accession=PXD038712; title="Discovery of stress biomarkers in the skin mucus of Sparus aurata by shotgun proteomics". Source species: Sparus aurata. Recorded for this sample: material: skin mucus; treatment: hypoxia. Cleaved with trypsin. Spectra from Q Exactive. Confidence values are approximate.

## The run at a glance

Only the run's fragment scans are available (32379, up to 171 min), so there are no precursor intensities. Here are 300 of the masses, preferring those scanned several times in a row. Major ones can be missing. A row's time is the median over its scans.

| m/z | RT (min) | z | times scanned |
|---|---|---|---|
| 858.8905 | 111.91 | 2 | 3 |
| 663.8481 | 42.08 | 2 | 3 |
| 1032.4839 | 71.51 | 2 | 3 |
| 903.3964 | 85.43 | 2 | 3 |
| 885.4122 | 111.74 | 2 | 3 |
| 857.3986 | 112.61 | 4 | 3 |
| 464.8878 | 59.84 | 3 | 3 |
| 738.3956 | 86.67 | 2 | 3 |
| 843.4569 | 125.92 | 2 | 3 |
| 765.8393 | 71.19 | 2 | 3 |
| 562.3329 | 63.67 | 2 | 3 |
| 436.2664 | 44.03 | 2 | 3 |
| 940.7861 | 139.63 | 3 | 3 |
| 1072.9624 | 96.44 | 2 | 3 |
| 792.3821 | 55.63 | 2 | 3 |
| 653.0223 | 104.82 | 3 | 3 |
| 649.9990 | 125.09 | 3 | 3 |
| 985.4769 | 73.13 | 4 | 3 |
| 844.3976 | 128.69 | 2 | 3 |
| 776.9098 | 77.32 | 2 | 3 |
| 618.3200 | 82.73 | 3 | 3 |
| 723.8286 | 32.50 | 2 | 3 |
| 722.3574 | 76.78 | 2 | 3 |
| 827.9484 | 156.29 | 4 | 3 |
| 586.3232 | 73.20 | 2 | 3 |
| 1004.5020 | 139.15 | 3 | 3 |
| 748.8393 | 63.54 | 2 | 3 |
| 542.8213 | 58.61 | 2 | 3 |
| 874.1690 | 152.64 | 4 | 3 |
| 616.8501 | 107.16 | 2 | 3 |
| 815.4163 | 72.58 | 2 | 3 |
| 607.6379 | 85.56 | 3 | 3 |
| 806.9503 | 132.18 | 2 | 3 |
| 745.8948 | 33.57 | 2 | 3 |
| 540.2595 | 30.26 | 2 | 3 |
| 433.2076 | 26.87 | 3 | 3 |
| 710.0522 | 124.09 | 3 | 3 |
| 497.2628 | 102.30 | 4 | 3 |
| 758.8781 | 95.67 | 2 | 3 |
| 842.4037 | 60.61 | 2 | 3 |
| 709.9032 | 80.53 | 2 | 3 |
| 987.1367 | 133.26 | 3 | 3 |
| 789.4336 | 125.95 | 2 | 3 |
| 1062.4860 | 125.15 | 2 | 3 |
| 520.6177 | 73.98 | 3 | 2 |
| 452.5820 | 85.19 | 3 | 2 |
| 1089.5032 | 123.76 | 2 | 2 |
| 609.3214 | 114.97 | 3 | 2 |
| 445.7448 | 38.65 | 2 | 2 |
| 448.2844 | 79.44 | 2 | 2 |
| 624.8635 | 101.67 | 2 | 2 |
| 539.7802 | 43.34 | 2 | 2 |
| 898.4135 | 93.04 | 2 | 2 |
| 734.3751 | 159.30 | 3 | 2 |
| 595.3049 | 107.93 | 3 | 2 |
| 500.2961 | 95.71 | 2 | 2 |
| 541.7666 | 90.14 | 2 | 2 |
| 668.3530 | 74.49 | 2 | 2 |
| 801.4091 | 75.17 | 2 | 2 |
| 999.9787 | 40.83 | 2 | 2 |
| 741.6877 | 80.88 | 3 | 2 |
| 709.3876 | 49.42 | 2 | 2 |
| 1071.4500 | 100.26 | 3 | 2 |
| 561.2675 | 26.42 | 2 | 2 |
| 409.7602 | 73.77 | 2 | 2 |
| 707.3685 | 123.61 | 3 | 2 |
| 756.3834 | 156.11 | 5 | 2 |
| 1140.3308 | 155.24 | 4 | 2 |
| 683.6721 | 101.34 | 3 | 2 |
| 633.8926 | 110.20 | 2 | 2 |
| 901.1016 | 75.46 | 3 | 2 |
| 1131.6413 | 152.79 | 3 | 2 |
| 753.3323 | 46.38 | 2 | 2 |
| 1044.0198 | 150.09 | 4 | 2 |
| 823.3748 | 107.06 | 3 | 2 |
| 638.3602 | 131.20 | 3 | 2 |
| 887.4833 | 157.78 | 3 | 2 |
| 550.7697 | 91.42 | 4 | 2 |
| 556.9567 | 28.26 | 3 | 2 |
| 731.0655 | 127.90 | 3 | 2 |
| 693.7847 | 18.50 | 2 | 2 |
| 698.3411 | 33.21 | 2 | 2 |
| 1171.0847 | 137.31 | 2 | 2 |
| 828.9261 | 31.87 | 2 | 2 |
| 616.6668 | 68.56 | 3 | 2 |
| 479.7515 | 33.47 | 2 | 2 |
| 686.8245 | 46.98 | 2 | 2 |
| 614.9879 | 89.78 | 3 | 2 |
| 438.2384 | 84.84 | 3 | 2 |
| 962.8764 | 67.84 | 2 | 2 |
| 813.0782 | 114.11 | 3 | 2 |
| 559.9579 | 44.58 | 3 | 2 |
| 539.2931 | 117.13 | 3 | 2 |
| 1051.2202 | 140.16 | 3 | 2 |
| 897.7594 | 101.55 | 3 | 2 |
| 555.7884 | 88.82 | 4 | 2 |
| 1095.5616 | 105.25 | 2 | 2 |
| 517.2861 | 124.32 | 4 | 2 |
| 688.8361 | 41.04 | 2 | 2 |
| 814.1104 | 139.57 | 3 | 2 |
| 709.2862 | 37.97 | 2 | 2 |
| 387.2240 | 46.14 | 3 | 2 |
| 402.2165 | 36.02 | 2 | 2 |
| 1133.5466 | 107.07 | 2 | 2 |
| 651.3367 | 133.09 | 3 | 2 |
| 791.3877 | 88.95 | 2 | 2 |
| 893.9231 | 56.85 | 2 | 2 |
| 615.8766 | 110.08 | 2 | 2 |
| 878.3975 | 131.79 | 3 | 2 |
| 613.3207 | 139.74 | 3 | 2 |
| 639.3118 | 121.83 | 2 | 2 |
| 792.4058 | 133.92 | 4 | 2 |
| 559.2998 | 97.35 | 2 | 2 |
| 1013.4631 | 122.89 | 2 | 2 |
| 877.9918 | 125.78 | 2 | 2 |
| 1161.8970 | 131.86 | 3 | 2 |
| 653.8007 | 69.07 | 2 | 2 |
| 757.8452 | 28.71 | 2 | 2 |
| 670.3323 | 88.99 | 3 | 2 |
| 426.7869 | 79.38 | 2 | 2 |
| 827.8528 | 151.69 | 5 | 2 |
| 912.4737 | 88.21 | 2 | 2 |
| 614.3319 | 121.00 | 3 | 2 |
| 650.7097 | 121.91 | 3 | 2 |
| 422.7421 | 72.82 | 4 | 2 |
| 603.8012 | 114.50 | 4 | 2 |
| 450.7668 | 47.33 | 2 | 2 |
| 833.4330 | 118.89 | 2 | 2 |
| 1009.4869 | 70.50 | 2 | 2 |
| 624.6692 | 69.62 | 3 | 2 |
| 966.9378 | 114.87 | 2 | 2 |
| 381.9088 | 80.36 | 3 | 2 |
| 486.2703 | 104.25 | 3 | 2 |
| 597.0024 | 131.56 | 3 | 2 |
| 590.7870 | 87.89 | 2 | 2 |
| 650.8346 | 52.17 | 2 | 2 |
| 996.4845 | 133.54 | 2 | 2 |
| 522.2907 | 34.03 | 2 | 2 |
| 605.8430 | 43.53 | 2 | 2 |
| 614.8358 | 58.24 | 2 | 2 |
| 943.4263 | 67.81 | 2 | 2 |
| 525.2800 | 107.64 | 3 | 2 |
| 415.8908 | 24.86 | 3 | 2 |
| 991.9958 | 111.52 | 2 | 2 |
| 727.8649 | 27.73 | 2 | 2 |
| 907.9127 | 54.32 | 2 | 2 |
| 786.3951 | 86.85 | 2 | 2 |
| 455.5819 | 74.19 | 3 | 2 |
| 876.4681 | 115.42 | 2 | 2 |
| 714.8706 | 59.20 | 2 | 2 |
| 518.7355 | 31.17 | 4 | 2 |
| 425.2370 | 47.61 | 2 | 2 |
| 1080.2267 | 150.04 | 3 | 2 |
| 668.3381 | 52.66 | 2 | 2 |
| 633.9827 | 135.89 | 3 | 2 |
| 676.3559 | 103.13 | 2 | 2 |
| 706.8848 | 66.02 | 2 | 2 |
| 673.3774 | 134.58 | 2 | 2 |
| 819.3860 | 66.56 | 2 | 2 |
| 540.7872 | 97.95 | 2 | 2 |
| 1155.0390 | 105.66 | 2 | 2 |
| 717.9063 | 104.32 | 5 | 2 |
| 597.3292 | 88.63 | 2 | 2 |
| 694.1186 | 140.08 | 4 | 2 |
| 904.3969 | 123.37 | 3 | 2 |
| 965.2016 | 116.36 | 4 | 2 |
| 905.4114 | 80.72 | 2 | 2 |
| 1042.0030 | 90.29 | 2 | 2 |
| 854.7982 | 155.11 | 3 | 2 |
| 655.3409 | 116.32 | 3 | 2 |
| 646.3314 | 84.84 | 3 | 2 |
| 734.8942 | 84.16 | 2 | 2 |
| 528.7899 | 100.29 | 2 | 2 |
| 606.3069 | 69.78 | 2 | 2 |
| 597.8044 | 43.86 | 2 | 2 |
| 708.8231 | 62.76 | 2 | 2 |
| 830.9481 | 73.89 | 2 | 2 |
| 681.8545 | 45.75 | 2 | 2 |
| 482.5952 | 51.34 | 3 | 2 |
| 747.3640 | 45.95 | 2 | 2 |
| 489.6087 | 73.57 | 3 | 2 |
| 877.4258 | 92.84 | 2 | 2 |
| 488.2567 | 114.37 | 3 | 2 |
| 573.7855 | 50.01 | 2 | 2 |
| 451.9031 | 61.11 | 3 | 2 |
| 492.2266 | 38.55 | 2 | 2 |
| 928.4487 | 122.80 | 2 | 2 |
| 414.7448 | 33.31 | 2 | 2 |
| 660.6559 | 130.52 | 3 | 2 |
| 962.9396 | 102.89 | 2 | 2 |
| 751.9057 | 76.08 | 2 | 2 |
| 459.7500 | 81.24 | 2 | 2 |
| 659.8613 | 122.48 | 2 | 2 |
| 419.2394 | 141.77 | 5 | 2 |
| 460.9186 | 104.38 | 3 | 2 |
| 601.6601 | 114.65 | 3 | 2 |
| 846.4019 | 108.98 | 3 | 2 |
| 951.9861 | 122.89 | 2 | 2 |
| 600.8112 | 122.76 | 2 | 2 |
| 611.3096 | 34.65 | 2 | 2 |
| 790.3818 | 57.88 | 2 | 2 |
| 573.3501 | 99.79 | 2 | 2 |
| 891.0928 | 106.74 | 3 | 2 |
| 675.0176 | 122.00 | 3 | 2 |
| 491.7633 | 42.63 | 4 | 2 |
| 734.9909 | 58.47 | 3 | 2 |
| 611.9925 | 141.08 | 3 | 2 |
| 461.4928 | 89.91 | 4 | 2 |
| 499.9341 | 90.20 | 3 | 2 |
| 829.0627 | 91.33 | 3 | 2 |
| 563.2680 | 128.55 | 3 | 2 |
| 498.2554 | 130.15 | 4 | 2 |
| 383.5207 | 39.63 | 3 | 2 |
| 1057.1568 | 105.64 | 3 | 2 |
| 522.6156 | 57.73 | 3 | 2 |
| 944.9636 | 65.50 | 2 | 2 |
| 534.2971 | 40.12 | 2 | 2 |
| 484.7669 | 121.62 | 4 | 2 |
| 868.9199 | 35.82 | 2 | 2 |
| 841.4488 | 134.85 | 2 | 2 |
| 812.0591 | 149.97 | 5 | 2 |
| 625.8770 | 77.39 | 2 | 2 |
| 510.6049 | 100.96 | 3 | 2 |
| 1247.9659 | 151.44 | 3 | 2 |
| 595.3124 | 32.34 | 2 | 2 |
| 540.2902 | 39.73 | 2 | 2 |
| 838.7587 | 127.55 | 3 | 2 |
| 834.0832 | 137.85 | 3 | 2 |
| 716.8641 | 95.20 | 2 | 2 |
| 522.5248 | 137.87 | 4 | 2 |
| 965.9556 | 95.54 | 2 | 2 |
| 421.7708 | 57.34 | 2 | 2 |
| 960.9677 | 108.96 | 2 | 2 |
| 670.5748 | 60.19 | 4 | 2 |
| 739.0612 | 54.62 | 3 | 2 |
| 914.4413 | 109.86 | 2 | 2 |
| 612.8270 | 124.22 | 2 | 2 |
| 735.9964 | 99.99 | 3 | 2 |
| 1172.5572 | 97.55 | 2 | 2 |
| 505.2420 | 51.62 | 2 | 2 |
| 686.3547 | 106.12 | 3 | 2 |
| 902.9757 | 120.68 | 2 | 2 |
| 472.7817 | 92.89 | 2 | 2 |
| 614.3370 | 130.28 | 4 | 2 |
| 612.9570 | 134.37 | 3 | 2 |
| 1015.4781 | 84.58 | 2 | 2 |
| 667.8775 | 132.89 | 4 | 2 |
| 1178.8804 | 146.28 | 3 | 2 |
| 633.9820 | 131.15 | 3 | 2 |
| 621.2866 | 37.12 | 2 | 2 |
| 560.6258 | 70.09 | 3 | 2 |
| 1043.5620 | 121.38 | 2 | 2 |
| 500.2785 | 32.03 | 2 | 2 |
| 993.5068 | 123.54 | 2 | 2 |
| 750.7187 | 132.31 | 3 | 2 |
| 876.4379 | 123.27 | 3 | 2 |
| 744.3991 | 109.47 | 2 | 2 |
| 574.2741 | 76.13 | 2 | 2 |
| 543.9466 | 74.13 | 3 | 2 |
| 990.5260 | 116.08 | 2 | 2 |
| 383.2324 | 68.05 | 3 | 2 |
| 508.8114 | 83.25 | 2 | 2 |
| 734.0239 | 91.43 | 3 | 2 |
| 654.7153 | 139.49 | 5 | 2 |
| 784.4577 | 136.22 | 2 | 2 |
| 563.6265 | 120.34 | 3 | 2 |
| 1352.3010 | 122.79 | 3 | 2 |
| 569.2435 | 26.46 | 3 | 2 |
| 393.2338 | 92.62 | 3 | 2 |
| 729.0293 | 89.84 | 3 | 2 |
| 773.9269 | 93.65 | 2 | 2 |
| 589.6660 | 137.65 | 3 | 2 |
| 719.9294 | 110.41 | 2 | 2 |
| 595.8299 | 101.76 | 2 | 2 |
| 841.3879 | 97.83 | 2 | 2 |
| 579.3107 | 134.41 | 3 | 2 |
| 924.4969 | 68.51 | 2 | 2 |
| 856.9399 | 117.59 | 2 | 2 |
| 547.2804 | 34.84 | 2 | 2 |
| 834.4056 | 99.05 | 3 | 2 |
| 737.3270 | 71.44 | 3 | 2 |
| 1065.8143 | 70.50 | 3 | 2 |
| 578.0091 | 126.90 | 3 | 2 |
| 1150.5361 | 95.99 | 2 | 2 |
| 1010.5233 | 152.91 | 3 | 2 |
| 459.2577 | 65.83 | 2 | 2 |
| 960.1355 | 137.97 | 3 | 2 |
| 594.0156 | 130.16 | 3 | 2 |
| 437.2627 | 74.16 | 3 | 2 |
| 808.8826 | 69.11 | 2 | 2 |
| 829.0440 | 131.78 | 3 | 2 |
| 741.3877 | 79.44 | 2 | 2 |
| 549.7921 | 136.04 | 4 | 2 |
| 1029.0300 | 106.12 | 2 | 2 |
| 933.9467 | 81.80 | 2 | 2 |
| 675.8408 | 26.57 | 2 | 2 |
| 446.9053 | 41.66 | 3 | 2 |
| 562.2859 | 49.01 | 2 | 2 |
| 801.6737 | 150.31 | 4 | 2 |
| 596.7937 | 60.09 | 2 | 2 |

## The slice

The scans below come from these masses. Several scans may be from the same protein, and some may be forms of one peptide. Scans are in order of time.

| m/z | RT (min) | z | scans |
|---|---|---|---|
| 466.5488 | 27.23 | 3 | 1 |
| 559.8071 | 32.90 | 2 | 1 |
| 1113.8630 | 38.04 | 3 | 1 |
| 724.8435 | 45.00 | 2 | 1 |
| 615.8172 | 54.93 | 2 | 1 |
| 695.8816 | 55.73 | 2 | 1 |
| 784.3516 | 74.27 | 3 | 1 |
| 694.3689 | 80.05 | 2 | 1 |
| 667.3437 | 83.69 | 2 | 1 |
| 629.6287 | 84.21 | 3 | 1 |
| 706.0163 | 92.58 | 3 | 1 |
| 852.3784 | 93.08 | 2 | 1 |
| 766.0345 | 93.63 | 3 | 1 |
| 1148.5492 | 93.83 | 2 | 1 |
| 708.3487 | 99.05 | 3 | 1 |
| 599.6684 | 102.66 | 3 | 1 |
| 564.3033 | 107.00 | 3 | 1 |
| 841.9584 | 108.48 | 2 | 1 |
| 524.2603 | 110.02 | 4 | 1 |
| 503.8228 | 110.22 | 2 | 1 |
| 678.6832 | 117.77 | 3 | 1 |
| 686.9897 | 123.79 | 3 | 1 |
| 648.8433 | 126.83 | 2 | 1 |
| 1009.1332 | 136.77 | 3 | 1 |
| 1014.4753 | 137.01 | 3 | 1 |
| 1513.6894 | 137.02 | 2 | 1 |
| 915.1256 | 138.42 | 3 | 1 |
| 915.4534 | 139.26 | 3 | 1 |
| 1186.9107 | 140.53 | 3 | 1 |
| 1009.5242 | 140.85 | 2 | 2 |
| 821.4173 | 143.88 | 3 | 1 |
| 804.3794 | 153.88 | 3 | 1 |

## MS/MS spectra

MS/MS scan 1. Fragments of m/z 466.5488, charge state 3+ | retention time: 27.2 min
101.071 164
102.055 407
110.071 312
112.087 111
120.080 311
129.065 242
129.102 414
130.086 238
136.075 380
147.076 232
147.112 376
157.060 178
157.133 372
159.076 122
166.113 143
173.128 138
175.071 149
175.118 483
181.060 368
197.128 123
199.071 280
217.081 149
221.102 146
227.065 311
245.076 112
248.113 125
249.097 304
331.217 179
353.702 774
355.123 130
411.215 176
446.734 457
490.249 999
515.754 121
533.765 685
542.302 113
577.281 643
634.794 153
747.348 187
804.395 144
Best hit: EDSSSADFVERR
Match confidence: 0.99
From: Sorting nexin-1 (SNX1, A0A671VPE9)
Interpreted peaks: 490.249 [y8 2+] | 353.702 [y5 2+] | 533.765 [y9 2+] | 577.281 [y10 2+] | 175.118 [y1] | 446.734 [y7 2+] | 102.055 [a1] | 120.080 [imm(F)] | 227.065 [b2-H2O] | 147.076 [int. SS-CO] | 331.217 [y2] | 157.060 [int. SS-H2O] | 411.215 [y6 2+] | 634.794 [y11 2+] | 175.071 [int. SS] | 217.081 [a2] | 804.395 [y6-NH3] | 166.113 [y2 2+] | 159.076 [int. SA] | 542.302 [y4-NH3] | 245.076 [b2] | 112.087 [imm(R-NH3)]

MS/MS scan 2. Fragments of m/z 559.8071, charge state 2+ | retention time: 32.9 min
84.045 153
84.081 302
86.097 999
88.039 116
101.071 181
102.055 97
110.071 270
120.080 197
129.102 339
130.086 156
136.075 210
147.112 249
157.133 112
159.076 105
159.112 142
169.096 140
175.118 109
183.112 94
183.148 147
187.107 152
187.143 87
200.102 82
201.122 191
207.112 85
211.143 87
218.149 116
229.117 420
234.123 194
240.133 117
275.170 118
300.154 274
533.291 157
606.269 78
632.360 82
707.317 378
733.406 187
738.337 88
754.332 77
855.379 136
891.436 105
Best hit: VSAQTVSIDAK
Match confidence: 0.99
From: AP-3 complex subunit delta-1 (AP3D1, A0A671VIT5)
Interpreted peaks: 86.097 [imm(L/I)] | 129.102 [y1-H2O] | 84.081 [imm(K-NH3)] | 147.112 [y1] | 201.122 [y2-NH3] | 733.406 [y7] | 101.071 [imm(Q)] | 533.291 [y5] | 130.086 [y1-NH3] | 84.045 [imm(Q-NH3)] | 187.107 [b2] | 159.112 [a2] | 169.096 [b2-H2O] | 240.133 [b3-H2O] | 218.149 [y2] | 88.039 [imm(D)] | 632.360 [y6]
Further peaks fit a co-eluting peptide: LDAITTDDAGK, charge 2, m/z 560.28; its peaks: 229.117 [b2] | 275.170 [y3] | 300.154 [b3] | 606.269 [y6] | 707.317 [y7] | 891.436 [y9]

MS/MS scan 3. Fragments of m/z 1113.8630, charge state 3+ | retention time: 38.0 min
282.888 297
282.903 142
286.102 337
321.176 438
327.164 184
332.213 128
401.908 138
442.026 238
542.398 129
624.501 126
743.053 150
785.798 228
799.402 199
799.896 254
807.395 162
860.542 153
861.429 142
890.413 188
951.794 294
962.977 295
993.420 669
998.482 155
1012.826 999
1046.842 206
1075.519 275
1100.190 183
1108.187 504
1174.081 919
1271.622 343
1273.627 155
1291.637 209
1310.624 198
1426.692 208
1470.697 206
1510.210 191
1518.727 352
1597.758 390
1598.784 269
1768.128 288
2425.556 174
Best hit: DSTPSPSSPHPPQTPQTPQTPQRPAQSADSSK
Match confidence: 0.60
Other possibilities: other (0.40)
From: Echinoderm microtubule-associated protein-like 4 (LOC115597163, A0A671XS99), if the peptide is right
Interpreted peaks: 1012.826 [y29 3+] | 1174.081 [y22 2+] | 993.420 [b10] | 1108.187 [precursor-NH3 3+] | 321.176 [y3] | 1597.758 [y15] | 1518.727 [y29 2+] | 1271.622 [y12] | 286.102 [b3-H2O] | 1075.519 [y31 3+] | 1426.692 [y27 2+] | 799.402 [y15 2+] | 1510.210 [b29 2+] | 890.413 [y9] | 327.164 [int. PQT]

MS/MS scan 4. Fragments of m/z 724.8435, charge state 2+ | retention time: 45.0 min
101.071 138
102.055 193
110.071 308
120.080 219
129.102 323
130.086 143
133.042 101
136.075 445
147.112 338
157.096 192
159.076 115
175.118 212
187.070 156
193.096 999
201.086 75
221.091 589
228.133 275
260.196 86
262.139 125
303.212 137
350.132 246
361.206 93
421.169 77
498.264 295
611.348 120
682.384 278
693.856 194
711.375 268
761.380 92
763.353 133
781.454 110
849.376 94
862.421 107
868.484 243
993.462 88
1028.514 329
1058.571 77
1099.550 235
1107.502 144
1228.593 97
Best hit: GYEAC[+57.0215]SVALHVDK
Match confidence: 0.99
From: dipeptidyl-peptidase IV (DPP9, A0A671VDL2)
Interpreted peaks: 193.096 [a2] | 221.091 [b2] | 136.075 [imm(Y)] | 147.112 [y1] | 1028.514 [y9] | 129.102 [y1-H2O] | 110.071 [imm(H)] | 498.264 [y4] | 682.384 [y6] | 350.132 [b3] | 868.484 [y8] | 1099.550 [y10] | 102.055 [imm(E)] | 130.086 [y1-NH3] | 262.139 [y2] | 611.348 [y5] | 781.454 [y7] | 133.042 [imm(C(cam))] | 1228.593 [y11] | 361.206 [y3] | 421.169 [b4] | 201.086 [int. EA]

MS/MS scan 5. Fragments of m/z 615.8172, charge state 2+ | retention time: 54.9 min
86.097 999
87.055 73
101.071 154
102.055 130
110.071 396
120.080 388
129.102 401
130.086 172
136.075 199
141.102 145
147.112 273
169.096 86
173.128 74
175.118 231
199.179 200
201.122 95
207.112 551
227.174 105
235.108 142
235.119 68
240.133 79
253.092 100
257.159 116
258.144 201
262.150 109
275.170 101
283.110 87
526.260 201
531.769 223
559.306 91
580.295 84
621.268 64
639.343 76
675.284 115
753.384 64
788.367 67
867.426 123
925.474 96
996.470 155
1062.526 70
Best hit: APHDFQFIQK
Match confidence: 0.99
From: dipeptidyl-peptidase IV (DPP9, A0A671VDL2)
Interpreted peaks: 86.097 [imm(L/I)] | 129.102 [y1-H2O] | 110.071 [imm(H)] | 120.080 [imm(F)] | 147.112 [y1] | 531.769 [y8 2+] | 258.144 [y2-NH3] | 130.086 [y1-NH3] | 101.071 [imm(Q)] | 141.102 [a2] | 257.159 [y2-H2O] | 275.170 [y2] | 253.092 [int. HD] | 925.474 [y7] | 169.096 [b2] | 580.295 [y9 2+] | 1062.526 [y8] | 235.119 [int. PH]

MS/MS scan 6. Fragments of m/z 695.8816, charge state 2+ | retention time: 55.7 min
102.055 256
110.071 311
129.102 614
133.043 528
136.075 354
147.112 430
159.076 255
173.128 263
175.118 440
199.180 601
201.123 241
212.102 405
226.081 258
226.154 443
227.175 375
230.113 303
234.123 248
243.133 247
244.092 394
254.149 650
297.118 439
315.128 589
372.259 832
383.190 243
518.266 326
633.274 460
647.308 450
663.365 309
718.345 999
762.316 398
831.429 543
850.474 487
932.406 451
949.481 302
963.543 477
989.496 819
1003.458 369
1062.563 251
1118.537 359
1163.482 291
Best hit: ENALLYSDIPKK
Match confidence: 0.99
From: dipeptidyl-peptidase IV (DPP9, A0A671VDL2)
Interpreted peaks: 372.259 [y3] | 129.102 [y1-H2O] | 315.128 [b3] | 963.543 [y8] | 297.118 [b3-H2O] | 147.112 [y1] | 244.092 [b2] | 136.075 [imm(Y)] | 226.081 [b2-H2O] | 102.055 [a1]
Further peaks fit a co-eluting peptide: ASLEGTLAETQNR, charge 2, m/z 695.35; its peaks: 159.076 [b2] | 175.118 [y1] | 518.266 [y4] | 647.308 [y5] | 718.345 [y6] | 831.429 [y7] | 989.496 [y9] | 1118.537 [y10]

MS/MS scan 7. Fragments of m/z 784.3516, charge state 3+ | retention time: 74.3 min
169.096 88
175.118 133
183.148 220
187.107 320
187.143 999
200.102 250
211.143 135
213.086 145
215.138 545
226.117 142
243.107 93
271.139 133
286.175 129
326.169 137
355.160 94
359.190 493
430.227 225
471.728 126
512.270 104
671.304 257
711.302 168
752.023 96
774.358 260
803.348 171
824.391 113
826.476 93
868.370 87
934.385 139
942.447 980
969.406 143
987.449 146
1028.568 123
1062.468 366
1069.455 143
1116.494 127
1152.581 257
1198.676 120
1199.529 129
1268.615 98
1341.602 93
Best hit: TLAQAMMYNQHPDQYEAPDK
Match confidence: 0.90
From: Transportin 2 (LOC115575248, A0A671WT14)
Interpreted peaks: 187.143 [a2] | 215.138 [b2] | 359.190 [y3] | 1062.468 [y9] | 430.227 [y4] | 969.406 [y16 2+] | 271.139 [int. AQA] | 1199.529 [y10] | 286.175 [b3] | 1116.494 [y19-H2O 2+] | 868.370 [y14 2+]

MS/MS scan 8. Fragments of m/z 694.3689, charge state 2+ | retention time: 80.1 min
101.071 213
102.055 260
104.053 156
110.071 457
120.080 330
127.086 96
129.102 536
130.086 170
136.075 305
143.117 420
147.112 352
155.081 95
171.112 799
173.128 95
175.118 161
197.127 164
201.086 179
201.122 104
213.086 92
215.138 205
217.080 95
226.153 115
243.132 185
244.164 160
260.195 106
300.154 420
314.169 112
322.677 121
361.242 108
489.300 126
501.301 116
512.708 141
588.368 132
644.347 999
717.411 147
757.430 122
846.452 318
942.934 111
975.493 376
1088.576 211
Best hit: VAELEEEVQTLK
Match confidence: 0.99
From: WD repeat-containing protein 18 (WDR18, A0A671U2A9)
Interpreted peaks: 171.112 [b2] | 129.102 [y1-H2O] | 300.154 [b3] | 143.117 [a2] | 975.493 [y8] | 147.112 [y1] | 846.452 [y7] | 102.055 [imm(E)] | 101.071 [imm(Q)] | 1088.576 [y9] | 130.086 [y1-NH3] | 717.411 [y6] | 588.368 [y5] | 489.300 [y4] | 314.169 [int. AEL] | 361.242 [y3] | 260.195 [y2]

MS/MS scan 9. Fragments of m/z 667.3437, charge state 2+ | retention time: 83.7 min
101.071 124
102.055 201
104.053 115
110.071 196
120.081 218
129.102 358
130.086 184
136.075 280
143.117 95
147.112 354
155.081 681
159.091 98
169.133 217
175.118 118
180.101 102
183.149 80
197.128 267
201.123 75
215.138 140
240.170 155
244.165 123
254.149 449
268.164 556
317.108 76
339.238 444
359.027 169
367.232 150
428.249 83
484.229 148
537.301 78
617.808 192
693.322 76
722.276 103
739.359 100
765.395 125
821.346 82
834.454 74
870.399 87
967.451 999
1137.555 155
Best hit: VPGLPMSDQYVK
Match confidence: 0.99
From: AP-3 complex subunit delta-1 (AP3D1, A0A671VIT5)
Interpreted peaks: 967.451 [y8] | 155.081 [int. PG] | 268.164 [int. PGL] | 254.149 [b3] | 339.238 [a4] | 129.102 [y1-H2O] | 147.112 [y1] | 136.075 [imm(Y)] | 197.128 [b2] | 169.133 [a2] | 617.808 [y11 2+] | 130.086 [y1-NH3] | 1137.555 [y10] | 367.232 [b4] | 484.229 [y8 2+] | 101.071 [imm(Q)] | 104.053 [imm(M)] | 722.276 [int. PMSDQY] | 739.359 [y6] | 870.399 [y7] | 537.301 [y4]

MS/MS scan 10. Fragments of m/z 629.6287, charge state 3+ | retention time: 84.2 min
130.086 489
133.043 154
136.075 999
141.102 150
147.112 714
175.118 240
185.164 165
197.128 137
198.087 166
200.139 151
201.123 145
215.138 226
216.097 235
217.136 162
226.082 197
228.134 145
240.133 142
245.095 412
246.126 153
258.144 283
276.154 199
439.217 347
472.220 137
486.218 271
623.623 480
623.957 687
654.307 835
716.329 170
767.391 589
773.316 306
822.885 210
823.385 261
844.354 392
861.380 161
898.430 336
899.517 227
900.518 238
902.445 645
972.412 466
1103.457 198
Best hit: QNFDREAQMLSQYEK
Match confidence: 0.99
From: Rapunzel 5 (rpz5, A0A671W2N1)
Interpreted peaks: 136.075 [imm(Y)] | 654.307 [y5] | 147.112 [y1] | 623.957 [precursor-NH3 3+] | 767.391 [y6] | 130.086 [y1-NH3] | 623.623 [precursor-H2O 3+] | 972.412 [b8-NH3] | 844.354 [b7-NH3] | 439.217 [y3] | 898.430 [y7] | 773.316 [b6-NH3] | 258.144 [y2-H2O] | 486.218 [b8-H2O 2+] | 823.385 [y13 2+ isotope] | 216.097 [int. SQ] | 822.885 [y13 2+] | 276.154 [y2] | 1103.457 [b9-NH3] | 226.082 [b2-NH3] | 198.087 [int. SQ-H2O] | 861.380 [b7] | 201.123 [int. LS]

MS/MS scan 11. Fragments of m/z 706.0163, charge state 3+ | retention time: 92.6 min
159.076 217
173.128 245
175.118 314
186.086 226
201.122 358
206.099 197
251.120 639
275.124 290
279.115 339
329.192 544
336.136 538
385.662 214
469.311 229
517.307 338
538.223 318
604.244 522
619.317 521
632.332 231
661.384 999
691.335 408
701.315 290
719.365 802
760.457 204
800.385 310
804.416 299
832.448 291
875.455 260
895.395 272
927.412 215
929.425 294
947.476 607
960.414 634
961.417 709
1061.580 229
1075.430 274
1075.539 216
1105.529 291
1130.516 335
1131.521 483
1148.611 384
Best hit: unknown

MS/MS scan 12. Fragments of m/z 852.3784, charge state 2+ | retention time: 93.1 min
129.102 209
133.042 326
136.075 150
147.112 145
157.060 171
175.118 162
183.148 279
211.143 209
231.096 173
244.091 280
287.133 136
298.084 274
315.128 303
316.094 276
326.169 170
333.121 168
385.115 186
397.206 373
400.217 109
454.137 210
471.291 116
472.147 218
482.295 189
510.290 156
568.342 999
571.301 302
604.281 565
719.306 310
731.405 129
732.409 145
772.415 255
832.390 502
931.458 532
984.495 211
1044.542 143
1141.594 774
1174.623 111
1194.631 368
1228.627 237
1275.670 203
Best hit: C[+39.9949]TAC[+57.0215]SPIVLDHYER
Match confidence: 0.70
Other possibilities: other (0.30)
From: Ubiquitin-like modifier-activating enzyme ATG7 (ATG7, A0A671W3V5), if the peptide is right
Interpreted peaks: 1141.594 [y9] | 604.281 [y4] | 931.458 [y7] | 832.390 [y6] | 133.042 [imm(C(cam))] | 719.306 [y5] | 571.301 [y9 2+] | 183.148 [int. PI-CO] | 316.094 [b3] | 298.084 [b3-H2O] | 1228.627 [y10] | 211.143 [int. PI] | 333.121 [int. TAC[+57.0215]] | 175.118 [y1] | 136.075 [imm(Y)] | 1044.542 [y8] | 287.133 [y2-NH3]

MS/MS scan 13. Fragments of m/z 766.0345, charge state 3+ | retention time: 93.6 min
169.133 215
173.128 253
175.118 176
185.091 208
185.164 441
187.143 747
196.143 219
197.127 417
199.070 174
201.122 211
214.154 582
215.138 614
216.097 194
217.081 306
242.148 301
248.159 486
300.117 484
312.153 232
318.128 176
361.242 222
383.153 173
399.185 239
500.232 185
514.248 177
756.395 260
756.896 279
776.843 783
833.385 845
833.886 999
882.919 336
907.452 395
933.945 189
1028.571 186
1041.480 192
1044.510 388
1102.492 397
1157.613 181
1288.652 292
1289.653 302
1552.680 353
Best hit: LTDTTVIGC[+57.0215]SGFHGDC[+57.0215]LTLTK
Match confidence: 0.90
From: Proteasome subunit beta (PSMB1, A0A671U3W2)
Interpreted peaks: 833.886 [y15 2+ isotope] | 833.385 [y15 2+] | 776.843 [y14 2+] | 187.143 [a2] | 215.138 [b2] | 248.159 [y2] | 300.117 [int. TDT-H2O] | 197.127 [b2-H2O] | 907.452 [y8] | 1044.510 [y9] | 1552.680 [y14] | 882.919 [y16 2+] | 217.081 [int. TD] | 173.128 [int. TV-CO] | 312.153 [b3-H2O] | 361.242 [y3] | 201.122 [int. TV] | 1041.480 [y19 2+] | 514.248 [b5-H2O] | 318.128 [int. TDT] | 199.070 [int. TD-H2O]

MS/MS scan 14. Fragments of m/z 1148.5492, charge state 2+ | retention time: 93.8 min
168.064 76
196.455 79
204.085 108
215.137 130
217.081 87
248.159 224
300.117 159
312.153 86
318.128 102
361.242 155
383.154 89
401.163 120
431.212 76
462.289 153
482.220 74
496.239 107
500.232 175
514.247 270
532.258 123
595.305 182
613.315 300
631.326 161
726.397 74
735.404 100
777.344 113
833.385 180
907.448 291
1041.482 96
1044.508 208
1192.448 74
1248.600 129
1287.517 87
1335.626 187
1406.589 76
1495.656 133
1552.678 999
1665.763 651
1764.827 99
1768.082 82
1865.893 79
The same neutral mass as scan 13, in a different charge state and at about the same time. Shared peaks include scan 13's b2, y2, y3, y8, y9, y14, y15 2+ and y19 2+.
Best hit: LTDTTVIGC[+57.0215]SGFHGDC[+57.0215]LTLTK
Match confidence: 0.99
From: Proteasome subunit beta (PSMB1, A0A671U3W2)
Interpreted peaks: 1552.678 [y14] | 1665.763 [y15] | 613.315 [b6-H2O] | 907.448 [y8] | 514.247 [b5-H2O] | 248.159 [y2] | 1044.508 [y9] | 1335.626 [y12] | 833.385 [y15 2+] | 631.326 [b6] | 300.117 [int. TDT-H2O] | 361.242 [y3] | 462.289 [y4] | 1495.656 [y13] | 215.137 [b2] | 1248.600 [y11] | 532.258 [b5] | 318.128 [int. TDT] | 735.404 [y6] | 1764.827 [y16] | 1041.482 [y19 2+] | 217.081 [int. TD] | 312.153 [b3-H2O] | 1865.893 [y17] | 431.212 [b4] | 726.397 [b7-H2O]

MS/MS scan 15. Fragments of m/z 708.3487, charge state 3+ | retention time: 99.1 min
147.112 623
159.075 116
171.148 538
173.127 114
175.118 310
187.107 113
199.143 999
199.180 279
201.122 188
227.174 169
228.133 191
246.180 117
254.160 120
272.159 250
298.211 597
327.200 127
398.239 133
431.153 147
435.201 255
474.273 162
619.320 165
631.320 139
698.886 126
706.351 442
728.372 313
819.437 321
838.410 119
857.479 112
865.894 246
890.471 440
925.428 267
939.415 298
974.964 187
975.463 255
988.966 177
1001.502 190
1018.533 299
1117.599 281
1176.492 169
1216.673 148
Best hit: RPWLYDDDDGRQVGGFVK
Match confidence: 0.90
From: Carboxypeptidase (ctsa, A0A671V4V1)
Interpreted peaks: 147.112 [y1] | 975.463 [y17-H2O 2+ isotope] | 865.894 [b15 2+] | 974.964 [y17-H2O 2+] | 988.966 [b17 2+] | 1176.492 [b9] | 474.273 [y9 2+] | 254.160 [b2] | 246.180 [y2]

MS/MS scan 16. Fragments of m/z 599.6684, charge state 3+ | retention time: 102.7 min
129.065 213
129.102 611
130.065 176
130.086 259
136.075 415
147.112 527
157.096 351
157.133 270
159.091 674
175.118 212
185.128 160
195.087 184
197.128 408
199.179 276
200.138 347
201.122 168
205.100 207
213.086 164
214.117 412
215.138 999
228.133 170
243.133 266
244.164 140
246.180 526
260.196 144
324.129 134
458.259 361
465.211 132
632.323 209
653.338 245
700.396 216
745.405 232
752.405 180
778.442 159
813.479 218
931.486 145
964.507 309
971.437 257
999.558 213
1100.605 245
Best hit: EIVNIQTWINKPDVK
Match confidence: 0.99
From: TBC1 domain family member 23 (TBC1D23, A0A671W6L2)
Interpreted peaks: 215.138 [a2] | 159.091 [imm(W)] | 129.102 [y1-H2O] | 147.112 [y1] | 246.180 [y2] | 458.259 [y4] | 243.133 [b2] | 130.086 [y1-NH3] | 1100.605 [y9] | 813.479 [y7] | 700.396 [y6] | 999.558 [y8]

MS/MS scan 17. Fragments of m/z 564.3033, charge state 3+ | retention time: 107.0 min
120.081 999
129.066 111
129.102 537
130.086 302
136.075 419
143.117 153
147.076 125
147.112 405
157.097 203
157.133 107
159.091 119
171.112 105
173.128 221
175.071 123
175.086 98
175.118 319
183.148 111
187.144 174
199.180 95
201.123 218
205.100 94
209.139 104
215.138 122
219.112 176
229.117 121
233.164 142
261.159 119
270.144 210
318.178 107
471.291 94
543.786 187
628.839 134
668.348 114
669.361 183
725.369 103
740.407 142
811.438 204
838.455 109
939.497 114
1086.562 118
Best hit: SSLFAVFQAAHAQSVK
Match confidence: 0.99
From: DNA replication licensing factor MCM3 (MCM3, A0A671WTF9)
Interpreted peaks: 120.081 [imm(F)] | 129.102 [y1-H2O] | 147.112 [y1] | 130.086 [y1-NH3] | 173.128 [int. SL-CO] | 201.123 [int. SL] | 270.144 [b3-H2O] | 811.438 [y8] | 543.786 [y10 2+] | 669.361 [y6] | 219.112 [int. FA] | 143.117 [int. AV-CO] | 233.164 [int. LF-CO] | 740.407 [y7] | 628.839 [y12 2+] | 147.076 [a2] | 175.071 [b2] | 261.159 [int. LF] | 1086.562 [y10] | 939.497 [y9] | 318.178 [int. FAV] | 171.112 [int. AV]

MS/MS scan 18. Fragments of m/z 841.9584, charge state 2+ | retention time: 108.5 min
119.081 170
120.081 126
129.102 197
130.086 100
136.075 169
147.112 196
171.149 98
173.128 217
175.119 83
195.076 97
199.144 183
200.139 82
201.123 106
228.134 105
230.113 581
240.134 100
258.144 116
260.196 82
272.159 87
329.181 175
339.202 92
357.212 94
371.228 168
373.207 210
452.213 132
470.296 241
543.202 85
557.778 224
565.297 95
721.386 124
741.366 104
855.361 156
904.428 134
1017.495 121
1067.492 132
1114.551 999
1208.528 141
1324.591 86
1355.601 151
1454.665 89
Best hit: VVVTGLPPSGSWQDLK
Match confidence: 0.90
From: Splicing factor, arginine/serine-rich 1 (srsf1b, A0A671WQC9)
Interpreted peaks: 1114.551 [y10] | 557.778 [y10 2+] | 129.102 [y1-H2O] | 147.112 [y1] | 199.144 [b2] | 371.228 [int. VTGL] | 452.213 [y8-NH3 2+] | 1017.495 [y9] | 258.144 [int. VTG] | 240.134 [int. VTG-H2O] | 130.086 [y1-NH3] | 171.149 [a2] | 357.212 [y3-H2O] | 272.159 [int. TGL] | 260.196 [y2]

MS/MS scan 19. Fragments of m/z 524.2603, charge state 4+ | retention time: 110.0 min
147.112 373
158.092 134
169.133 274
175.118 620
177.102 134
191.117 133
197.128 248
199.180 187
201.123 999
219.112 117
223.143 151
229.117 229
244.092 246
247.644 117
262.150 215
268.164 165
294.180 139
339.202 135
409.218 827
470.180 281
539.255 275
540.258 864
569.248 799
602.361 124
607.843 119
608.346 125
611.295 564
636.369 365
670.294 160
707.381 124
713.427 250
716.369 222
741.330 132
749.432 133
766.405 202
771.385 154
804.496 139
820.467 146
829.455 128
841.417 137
Best hit: GSGHMVPSDKPVAAFAMFSR as its M+2 isotope
Match confidence: 0.90
From: Carboxypeptidase (ctsa, A0A671V4V1)
Interpreted peaks: 540.258 [y4] | 409.218 [y3] | 569.248 [b6] | 175.118 [y1] | 611.295 [y5] | 470.180 [b5] | 169.133 [int. VP-CO] | 197.128 [int. VP] | 262.150 [y2] | 268.164 [int. PVA] | 339.202 [int. PVAA] | 158.092 [y1-NH3] | 191.117 [int. AF-CO] | 741.330 [y6-NH3] | 219.112 [int. AF]

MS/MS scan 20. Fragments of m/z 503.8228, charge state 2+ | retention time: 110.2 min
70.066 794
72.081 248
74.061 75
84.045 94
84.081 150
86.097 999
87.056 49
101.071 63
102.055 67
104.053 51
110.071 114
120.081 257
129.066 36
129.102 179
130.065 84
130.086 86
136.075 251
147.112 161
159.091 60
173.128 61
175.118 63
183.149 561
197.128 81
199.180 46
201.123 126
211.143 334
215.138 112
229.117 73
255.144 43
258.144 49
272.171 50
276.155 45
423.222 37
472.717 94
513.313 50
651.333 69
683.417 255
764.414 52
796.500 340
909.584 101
Best hit: PLLGLQLPR
Match confidence: 0.99
From: TBC1 domain family member 23 (TBC1D23, A0A671W6L2)
Interpreted peaks: 86.097 [imm(L/I)] | 70.066 [imm(P)] | 183.149 [a2] | 796.500 [y7] | 211.143 [b2] | 683.417 [y6] | 909.584 [y8] | 84.045 [imm(Q-NH3)] | 101.071 [imm(Q)] | 175.118 [y1] | 513.313 [y4] | 272.171 [y2] | 255.144 [y2-NH3]

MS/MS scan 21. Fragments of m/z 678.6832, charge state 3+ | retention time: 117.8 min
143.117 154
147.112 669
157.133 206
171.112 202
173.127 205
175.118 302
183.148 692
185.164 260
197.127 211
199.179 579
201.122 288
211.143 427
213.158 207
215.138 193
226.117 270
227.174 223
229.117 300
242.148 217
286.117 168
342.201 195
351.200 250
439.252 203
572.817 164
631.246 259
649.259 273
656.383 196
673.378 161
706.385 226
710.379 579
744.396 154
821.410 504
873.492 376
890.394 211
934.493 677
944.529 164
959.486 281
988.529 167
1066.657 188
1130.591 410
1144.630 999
Best hit: AGGSASAM[+15.9949]LQPLLDNQIGFK
Match confidence: 0.90
From: Proteasome subunit beta (PSMB1, A0A671U3W2)
Interpreted peaks: 1144.630 [y10] | 934.493 [y8] | 147.112 [y1] | 821.410 [y7] | 649.259 [b8] | 631.246 [b8-H2O] | 351.200 [y3] | 706.385 [y6] | 890.394 [b10] | 439.252 [int. PLLD] | 342.201 [int. LLD] | 572.817 [y10 2+]

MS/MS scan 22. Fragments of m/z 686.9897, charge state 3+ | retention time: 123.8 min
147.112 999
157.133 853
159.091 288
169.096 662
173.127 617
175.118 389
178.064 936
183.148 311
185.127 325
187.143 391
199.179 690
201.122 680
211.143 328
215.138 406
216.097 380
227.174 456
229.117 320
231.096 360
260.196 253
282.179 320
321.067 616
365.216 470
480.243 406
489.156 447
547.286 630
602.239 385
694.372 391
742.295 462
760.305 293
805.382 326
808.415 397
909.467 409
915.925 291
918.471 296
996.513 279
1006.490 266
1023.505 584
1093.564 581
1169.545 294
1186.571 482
Best hit: C[+57.0215]C[+57.0215]PAIGTLYNTNTLDAFK
Match confidence: 0.99
From: Ubiquitin-like modifier-activating enzyme ATG7 (ATG7, A0A671W3V5)
Interpreted peaks: 147.112 [y1] | 321.067 [b2] | 1023.505 [y9] | 1186.571 [y10] | 365.216 [y3] | 742.295 [b7-H2O] | 489.156 [b4] | 909.467 [y8] | 480.243 [y4] | 808.415 [y7] | 694.372 [y6] | 602.239 [b5] | 282.179 [int. PAI] | 1169.545 [y10-NH3] | 760.305 [b7]

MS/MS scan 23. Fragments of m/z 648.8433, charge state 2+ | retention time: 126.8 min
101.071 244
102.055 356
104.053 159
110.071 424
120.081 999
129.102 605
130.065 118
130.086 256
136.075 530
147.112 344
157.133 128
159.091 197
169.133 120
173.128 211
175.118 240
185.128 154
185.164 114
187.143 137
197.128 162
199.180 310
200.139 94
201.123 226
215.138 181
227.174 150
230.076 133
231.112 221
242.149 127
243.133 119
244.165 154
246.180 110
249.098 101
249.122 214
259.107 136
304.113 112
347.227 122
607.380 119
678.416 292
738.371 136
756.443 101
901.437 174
Best hit: EFDNIAFLTVK
Match confidence: 0.99
From: Carboxypeptidase (ctsa, A0A671V4V1)
Interpreted peaks: 120.081 [imm(F)] | 129.102 [y1-H2O] | 102.055 [a1] | 147.112 [y1] | 678.416 [y6] | 130.086 [y1-NH3] | 249.122 [a2] | 259.107 [b2-H2O] | 347.227 [y3] | 607.380 [y5] | 246.180 [y2]

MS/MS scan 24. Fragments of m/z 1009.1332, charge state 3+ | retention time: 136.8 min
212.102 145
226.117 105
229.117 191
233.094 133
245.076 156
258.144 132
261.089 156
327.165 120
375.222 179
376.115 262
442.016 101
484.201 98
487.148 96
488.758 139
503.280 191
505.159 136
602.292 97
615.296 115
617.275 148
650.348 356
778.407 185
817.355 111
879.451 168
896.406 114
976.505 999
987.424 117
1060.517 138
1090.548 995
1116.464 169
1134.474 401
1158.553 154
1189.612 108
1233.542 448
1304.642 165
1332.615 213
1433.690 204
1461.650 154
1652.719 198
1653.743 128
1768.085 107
Best hit: TGVDELSDSTEVVEMEDVNPTQFQVEK
Match confidence: 0.99
From: dipeptidyl-peptidase IV (DPP9, A0A671VDL2)
Interpreted peaks: 976.505 [y8] | 1090.548 [y9] | 1233.542 [b12] | 1134.474 [b11] | 650.348 [y5] | 376.115 [int. MED] | 1332.615 [b13] | 1433.690 [y12] | 503.280 [y4] | 229.117 [int. EV] | 778.407 [y6] | 375.222 [y3] | 1116.464 [b11-H2O] | 879.451 [y7] | 1304.642 [y11] | 245.076 [int. DE] | 261.089 [int. EM] | 1461.650 [b14] | 212.102 [int. NP] | 488.758 [y8 2+] | 505.159 [int. EMED] | 233.094 [int. EM-CO] | 258.144 [b3] | 327.165 [int. PTQ] | 987.424 [b10-H2O] | 615.296 [b6] | 817.355 [b8] | 1189.612 [y10] | 484.201 [b5-H2O] | 602.292 [int. PTQFQ]

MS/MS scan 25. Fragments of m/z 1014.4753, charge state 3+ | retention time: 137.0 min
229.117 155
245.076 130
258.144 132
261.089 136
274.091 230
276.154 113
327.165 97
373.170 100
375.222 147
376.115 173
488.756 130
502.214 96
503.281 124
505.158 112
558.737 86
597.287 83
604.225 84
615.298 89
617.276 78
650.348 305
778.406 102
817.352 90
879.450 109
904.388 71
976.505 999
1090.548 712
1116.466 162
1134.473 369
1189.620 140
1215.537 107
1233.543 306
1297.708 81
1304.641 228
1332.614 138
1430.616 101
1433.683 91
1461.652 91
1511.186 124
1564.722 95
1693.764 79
Compared with scan 24, the neutral mass is about 16.03 Da heavier. Shared peaks include scan 24's y6, y7, y8, y8 2+, y9, y10, y11 and y12.
Best hit: TGVDELSDSTEVVEM[+15.9949]EDVNPTQFQVEK
Match confidence: 0.90
From: dipeptidyl-peptidase IV (DPP9, A0A671VDL2)
Interpreted peaks: 976.505 [y8] | 1090.548 [y9] | 1134.473 [b11] | 1233.543 [b12] | 650.348 [y5] | 1304.641 [y11] | 1116.466 [b11-H2O] | 229.117 [int. EV] | 375.222 [y3] | 1189.620 [y10] | 1332.614 [b13] | 258.144 [b3] | 245.076 [int. DE] | 488.756 [y8 2+] | 503.281 [y4] | 276.154 [y2] | 879.450 [y7] | 1215.537 [b12-H2O] | 778.406 [y6] | 373.170 [b4] | 327.165 [int. PTQ] | 502.214 [b5] | 1461.652 [b14] | 1433.683 [y12] | 817.352 [b8] | 615.298 [b6] | 597.287 [b6-H2O] | 904.388 [b9]

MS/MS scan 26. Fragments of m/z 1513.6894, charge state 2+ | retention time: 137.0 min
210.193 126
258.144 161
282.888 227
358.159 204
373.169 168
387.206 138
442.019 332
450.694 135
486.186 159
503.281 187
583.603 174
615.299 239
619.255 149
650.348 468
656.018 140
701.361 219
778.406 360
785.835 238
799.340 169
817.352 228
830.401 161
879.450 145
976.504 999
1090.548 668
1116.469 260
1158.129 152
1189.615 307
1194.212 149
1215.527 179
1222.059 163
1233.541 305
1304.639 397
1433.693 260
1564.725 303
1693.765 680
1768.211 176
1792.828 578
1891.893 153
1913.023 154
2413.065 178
Best hit: TGVDELSDSTEVVEMEDVNPTQFQVEK as its M+1 isotope
Match confidence: 0.99
From: dipeptidyl-peptidase IV (DPP9, A0A671VDL2)
Interpreted peaks: 976.504 [y8] | 1693.765 [y14] | 1090.548 [y9] | 1792.828 [y15] | 650.348 [y5] | 1304.639 [y11] | 778.406 [y6] | 1189.615 [y10] | 1233.541 [b12] | 1564.725 [y13] | 1116.469 [b11-H2O] | 1433.693 [y12] | 615.299 [b6] | 817.352 [b8] | 701.361 [int. PTQFQV] | 358.159 [int. DEL] | 503.281 [y4] | 1215.527 [b12-H2O] | 799.340 [b8-H2O] | 373.169 [b4] | 258.144 [b3] | 1891.893 [y16] | 879.450 [y7]

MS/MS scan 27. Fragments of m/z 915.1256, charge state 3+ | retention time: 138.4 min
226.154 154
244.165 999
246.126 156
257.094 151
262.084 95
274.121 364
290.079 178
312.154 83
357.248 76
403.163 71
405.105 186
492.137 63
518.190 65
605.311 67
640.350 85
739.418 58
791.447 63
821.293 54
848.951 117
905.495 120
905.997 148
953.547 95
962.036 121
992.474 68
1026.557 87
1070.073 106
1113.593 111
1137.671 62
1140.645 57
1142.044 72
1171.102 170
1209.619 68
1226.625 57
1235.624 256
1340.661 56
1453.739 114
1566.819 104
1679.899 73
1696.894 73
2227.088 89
Best hit: IC[+57.0215]EDSSELLDSDALNRPLNIMIPK
Match confidence: 0.90
From: Transportin 2 (LOC115575248, A0A671WT14)
Interpreted peaks: 244.165 [y2] | 274.121 [b2] | 1235.624 [y22 2+] | 405.105 [int. C[+57.0215]ED] | 290.079 [int. C[+57.0215]E] | 1171.102 [y21 2+] | 246.126 [a2] | 226.154 [y2-H2O] | 905.997 [y16 2+ isotope] | 962.036 [y17 2+] | 905.495 [y16 2+] | 848.951 [y15 2+] | 1113.593 [y20 2+] | 1070.073 [y19 2+] | 262.084 [int. C[+57.0215]E-CO] | 1026.557 [y18 2+] | 357.248 [y3] | 1696.894 [y15] | 403.163 [b3] | 518.190 [b4] | 492.137 [int. C[+57.0215]EDS] | 791.447 [y14 2+] | 739.418 [y13-NH3 2+] | 1226.625 [y22-H2O 2+] | 821.293 [b7]

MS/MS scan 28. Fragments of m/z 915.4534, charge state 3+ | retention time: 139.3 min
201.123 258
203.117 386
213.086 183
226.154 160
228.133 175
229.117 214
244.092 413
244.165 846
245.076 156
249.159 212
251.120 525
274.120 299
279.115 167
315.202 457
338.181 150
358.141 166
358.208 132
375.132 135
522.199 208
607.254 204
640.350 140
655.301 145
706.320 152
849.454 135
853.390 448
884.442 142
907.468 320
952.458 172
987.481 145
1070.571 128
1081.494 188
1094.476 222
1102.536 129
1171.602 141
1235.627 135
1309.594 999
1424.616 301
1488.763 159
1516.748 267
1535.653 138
Best hit: IC[+57.0215]EDSSELLDSDALNRPLN[+0.9840]IMIPK
Match confidence: 0.25
Other possibilities: IC[+57.0215]EDSSELLDSDALN[+0.9840]RPLNIMIPK (0.25); other (0.50)
From: Transportin 2 (LOC115575248, A0A671WT14), if the peptide is right
Interpreted peaks for the first candidate: 244.165 [y2] | 274.120 [b2] | 226.154 [y2-H2O] | 1171.602 [y21 2+] | 849.454 [y15 2+] | 1070.571 [y19 2+]

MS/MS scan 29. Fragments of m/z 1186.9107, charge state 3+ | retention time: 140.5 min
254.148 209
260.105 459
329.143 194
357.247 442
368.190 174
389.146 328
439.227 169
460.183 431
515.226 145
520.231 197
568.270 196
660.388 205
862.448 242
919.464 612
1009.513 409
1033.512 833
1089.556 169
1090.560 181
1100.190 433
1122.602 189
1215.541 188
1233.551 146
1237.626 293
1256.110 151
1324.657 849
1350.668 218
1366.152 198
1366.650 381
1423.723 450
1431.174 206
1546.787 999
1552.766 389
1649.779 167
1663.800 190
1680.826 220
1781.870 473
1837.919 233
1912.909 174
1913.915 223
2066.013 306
Best hit: IFPGVNAEGYNMSIPMPGHPVNFSQATLSQAQR
Match confidence: 0.90
From: Ubiquitin-like modifier-activating enzyme ATG7 (ATG7, A0A671W3V5)
Interpreted peaks: 1546.787 [y14] | 1033.512 [y19 2+] | 919.464 [y17 2+] | 1100.190 [y31 3+] | 1366.650 [y25 2+ isotope] | 2066.013 [y19] | 1837.919 [y17] | 1350.668 [y12] | 254.148 [int. PGV] | 1366.152 [y25 2+] | 520.231 [int. PMPGH] | 568.270 [int. PGVNAE] | 1090.560 [y10 isotope] | 368.190 [int. PGVN] | 439.227 [int. PGVNA] | 1089.556 [y10] | 1649.779 [y31 2+] | 1256.110 [y23 2+]

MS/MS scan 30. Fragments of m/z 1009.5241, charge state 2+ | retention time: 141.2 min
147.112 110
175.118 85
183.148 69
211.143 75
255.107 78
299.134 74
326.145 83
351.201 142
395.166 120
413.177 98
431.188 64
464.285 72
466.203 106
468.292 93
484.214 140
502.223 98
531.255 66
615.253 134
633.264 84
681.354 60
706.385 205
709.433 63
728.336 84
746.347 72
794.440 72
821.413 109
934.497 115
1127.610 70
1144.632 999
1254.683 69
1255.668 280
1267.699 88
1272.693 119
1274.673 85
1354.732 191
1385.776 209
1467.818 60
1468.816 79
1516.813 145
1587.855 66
Relative to scan 21, this peptide measures about 15.99 Da lighter. Recurring here: scan 21's y1, y3, y6, y7, y8 and y10. Shifted by that mass: scan 21's b8 to 633.264.
Best hit: AGGSASAMLQPLLDNQIGFK
Match confidence: 0.99
From: Proteasome subunit beta (PSMB1, A0A671U3W2)
Interpreted peaks: 1144.632 [y10] | 1255.668 [y11-NH3] | 1385.776 [y12] | 706.385 [y6] | 1516.813 [y13] | 351.201 [y3] | 484.214 [b7-H2O] | 615.253 [b8-H2O] | 1272.693 [y11] | 934.497 [y8] | 147.112 [y1] | 821.413 [y7] | 413.177 [b6-H2O] | 502.223 [b7] | 633.264 [b8] | 728.336 [b9-H2O] | 326.145 [b5-H2O] | 255.107 [b4-H2O] | 211.143 [int. PL] | 746.347 [b9] | 464.285 [y4] | 1127.610 [y10-NH3] | 183.148 [int. PL-CO] | 1254.683 [y11-H2O] | 1587.855 [y14] | 431.188 [b6] | 681.354 [int. PLLDNQ]

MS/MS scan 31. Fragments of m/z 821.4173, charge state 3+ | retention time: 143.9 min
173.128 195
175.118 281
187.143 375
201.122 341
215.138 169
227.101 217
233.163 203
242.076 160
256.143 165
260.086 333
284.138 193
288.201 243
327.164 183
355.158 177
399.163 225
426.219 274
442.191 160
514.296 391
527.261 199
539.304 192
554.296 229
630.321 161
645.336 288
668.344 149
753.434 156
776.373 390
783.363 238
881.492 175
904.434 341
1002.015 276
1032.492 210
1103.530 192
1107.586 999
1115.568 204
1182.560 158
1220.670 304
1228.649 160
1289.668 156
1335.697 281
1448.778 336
Best hit: GDSLSPWDGVLDLPEQTLIHNR
Match confidence: 0.99
From: TBC1 domain family member 23 (TBC1D23, A0A671W6L2)
Interpreted peaks: 1107.586 [y9] | 187.143 [int. TL-CO] | 201.122 [int. SL] | 1448.778 [y12] | 260.086 [b3] | 1220.670 [y10] | 175.118 [y1] | 1335.697 [y11] | 1002.015 [y17 2+] | 426.219 [y3] | 554.296 [y9 2+] | 399.163 [int. PWD] | 227.101 [int. PE] | 173.128 [int. SL-CO] | 284.138 [int. PW] | 539.304 [y4] | 355.158 [b4-H2O] | 881.492 [y7] | 215.138 [int. TL] | 256.143 [int. PW-CO] | 242.076 [b3-H2O] | 442.191 [b5-H2O] | 753.434 [y6]

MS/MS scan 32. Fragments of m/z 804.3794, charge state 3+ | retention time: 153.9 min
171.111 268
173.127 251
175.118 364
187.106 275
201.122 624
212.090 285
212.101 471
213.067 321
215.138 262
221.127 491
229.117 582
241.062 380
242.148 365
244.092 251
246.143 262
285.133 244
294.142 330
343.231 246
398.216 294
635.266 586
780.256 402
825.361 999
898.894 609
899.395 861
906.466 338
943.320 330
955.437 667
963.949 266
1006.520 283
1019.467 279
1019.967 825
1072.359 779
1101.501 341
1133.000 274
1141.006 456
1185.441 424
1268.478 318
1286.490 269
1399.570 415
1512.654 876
Best hit: C[+39.9949]PESGEHYEITLLHFLQQNL
Match confidence: 0.75
Other possibilities: other (0.25)
From: dipeptidyl-peptidase IV (DPP9, A0A671VDL2), if the peptide is right
Interpreted peaks: 825.361 [b14 2+] | 1512.654 [b13] | 899.395 [b15 2+ isotope] | 1072.359 [b9] | 955.437 [b16 2+] | 898.894 [b15 2+] | 229.117 [y2-NH3] | 1185.441 [b10] | 1399.570 [b12] | 780.256 [b7] | 241.062 [b2] | 242.148 [int. LQ] | 943.320 [b8] | 213.067 [a2] | 1268.478 [b11-H2O] | 398.216 [int. LHF] | 1019.467 [b17 2+] | 1286.490 [b11] | 215.138 [int. IT] | 246.143 [y2] | 285.133 [int. HF]

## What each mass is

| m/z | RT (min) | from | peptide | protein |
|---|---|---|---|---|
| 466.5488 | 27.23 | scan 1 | EDSSSADFVERR | SNX1 |
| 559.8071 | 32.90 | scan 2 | VSAQTVSIDAK | AP3D1 |
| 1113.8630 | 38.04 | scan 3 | DSTPSPSSPHPPQTPQTPQTPQRPAQSADSSK (uncertain) | Echinoderm microtubule-associated protein-like 4 (A0A671XS99), if the peptide is right |
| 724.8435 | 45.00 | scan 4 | GYEAC[+57.0215]SVALHVDK | DPP9 |
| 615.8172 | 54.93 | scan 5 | APHDFQFIQK | DPP9 |
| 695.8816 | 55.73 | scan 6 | ENALLYSDIPKK | DPP9 |
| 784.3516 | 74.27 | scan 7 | TLAQAMMYNQHPDQYEAPDK | Transportin 2 (A0A671WT14) |
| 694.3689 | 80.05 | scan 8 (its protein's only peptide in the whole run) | VAELEEEVQTLK | WDR18 (rests on one peptide) |
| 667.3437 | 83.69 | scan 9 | VPGLPMSDQYVK | AP3D1 |
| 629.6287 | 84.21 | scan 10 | QNFDREAQMLSQYEK | rpz5 |
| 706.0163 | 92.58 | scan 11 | unknown | - |
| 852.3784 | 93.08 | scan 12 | C[+39.9949]TAC[+57.0215]SPIVLDHYER (uncertain) | ATG7, if the peptide is right |
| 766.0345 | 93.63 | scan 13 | LTDTTVIGC[+57.0215]SGFHGDC[+57.0215]LTLTK | PSMB1 |
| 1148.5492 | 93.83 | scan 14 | LTDTTVIGC[+57.0215]SGFHGDC[+57.0215]LTLTK | PSMB1 |
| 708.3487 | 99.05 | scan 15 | RPWLYDDDDGRQVGGFVK | ctsa |
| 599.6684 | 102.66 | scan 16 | EIVNIQTWINKPDVK | TBC1D23 |
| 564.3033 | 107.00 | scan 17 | SSLFAVFQAAHAQSVK | MCM3 |
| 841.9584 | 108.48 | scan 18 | VVVTGLPPSGSWQDLK | srsf1b |
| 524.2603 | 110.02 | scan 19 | GSGHMVPSDKPVAAFAMFSR as its M+2 isotope | ctsa |
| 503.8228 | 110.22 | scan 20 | PLLGLQLPR | TBC1D23 |
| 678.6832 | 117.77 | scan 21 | AGGSASAM[+15.9949]LQPLLDNQIGFK | PSMB1 |
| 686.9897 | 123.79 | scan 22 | C[+57.0215]C[+57.0215]PAIGTLYNTNTLDAFK | ATG7 |
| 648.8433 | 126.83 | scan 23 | EFDNIAFLTVK | ctsa |
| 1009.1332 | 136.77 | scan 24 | TGVDELSDSTEVVEMEDVNPTQFQVEK | DPP9 |
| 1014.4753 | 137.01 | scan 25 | TGVDELSDSTEVVEM[+15.9949]EDVNPTQFQVEK | DPP9 |
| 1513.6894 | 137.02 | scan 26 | TGVDELSDSTEVVEMEDVNPTQFQVEK as its M+1 isotope | DPP9 |
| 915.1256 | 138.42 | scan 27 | IC[+57.0215]EDSSELLDSDALNRPLNIMIPK | Transportin 2 (A0A671WT14) |
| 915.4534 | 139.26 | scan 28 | IC[+57.0215]EDSSELLDSDALNRPLN[+0.9840]IMIPK (only a guess) | Transportin 2 (A0A671WT14), if the peptide is right |
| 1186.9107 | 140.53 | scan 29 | IFPGVNAEGYNMSIPMPGHPVNFSQATLSQAQR | ATG7 |
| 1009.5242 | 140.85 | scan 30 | AGGSASAMLQPLLDNQIGFK | PSMB1 |
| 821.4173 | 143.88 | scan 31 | GDSLSPWDGVLDLPEQTLIHNR | TBC1D23 |
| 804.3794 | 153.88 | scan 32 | C[+39.9949]PESGEHYEITLLHFLQQNL (uncertain) | DPP9, if the peptide is right |

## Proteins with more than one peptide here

- Scans 2 and 9: 2 peptides of AP-3 complex subunit delta-1 (AP3D1, A0A671VIT5). These scans cover residues 715-726 and 1221-1231 of its 1252 residues.
- Scans 4, 5, 6, 24, 25 and 26: 4 peptides of dipeptidyl-peptidase IV (DPP9, A0A671VDL2). These scans cover residues 68-94, 118-127, 148-159 and 849-861 of its 932 residues. Scan 32 may belong here too.
- Scans 7 and 27: 2 peptides of Transportin 2 (LOC115575248, A0A671WT14). These scans cover residues 153-176 and 618-637 of its 901 residues. Scan 28 may belong here too.
- Scans 13, 14, 21 and 30: 2 peptides of Proteasome subunit beta (PSMB1, A0A671U3W2). These scans cover residues 70-90 and 161-180 of its 237 residues.
- Scans 15, 19 and 23: 3 peptides of Carboxypeptidase (ctsa, A0A671V4V1). These scans cover residues 440-488 of its 495 residues.
- Scans 16, 20 and 31: 3 peptides of TBC1 domain family member 23 (TBC1D23, A0A671W6L2). These scans cover residues 60-81, 130-138 and 574-588 of its 697 residues.
- Scans 22 and 29: 2 peptides of Ubiquitin-like modifier-activating enzyme ATG7 (ATG7, A0A671W3V5). These scans cover residues 84-101 and 427-459 of its 720 residues. Scan 12 may belong here too.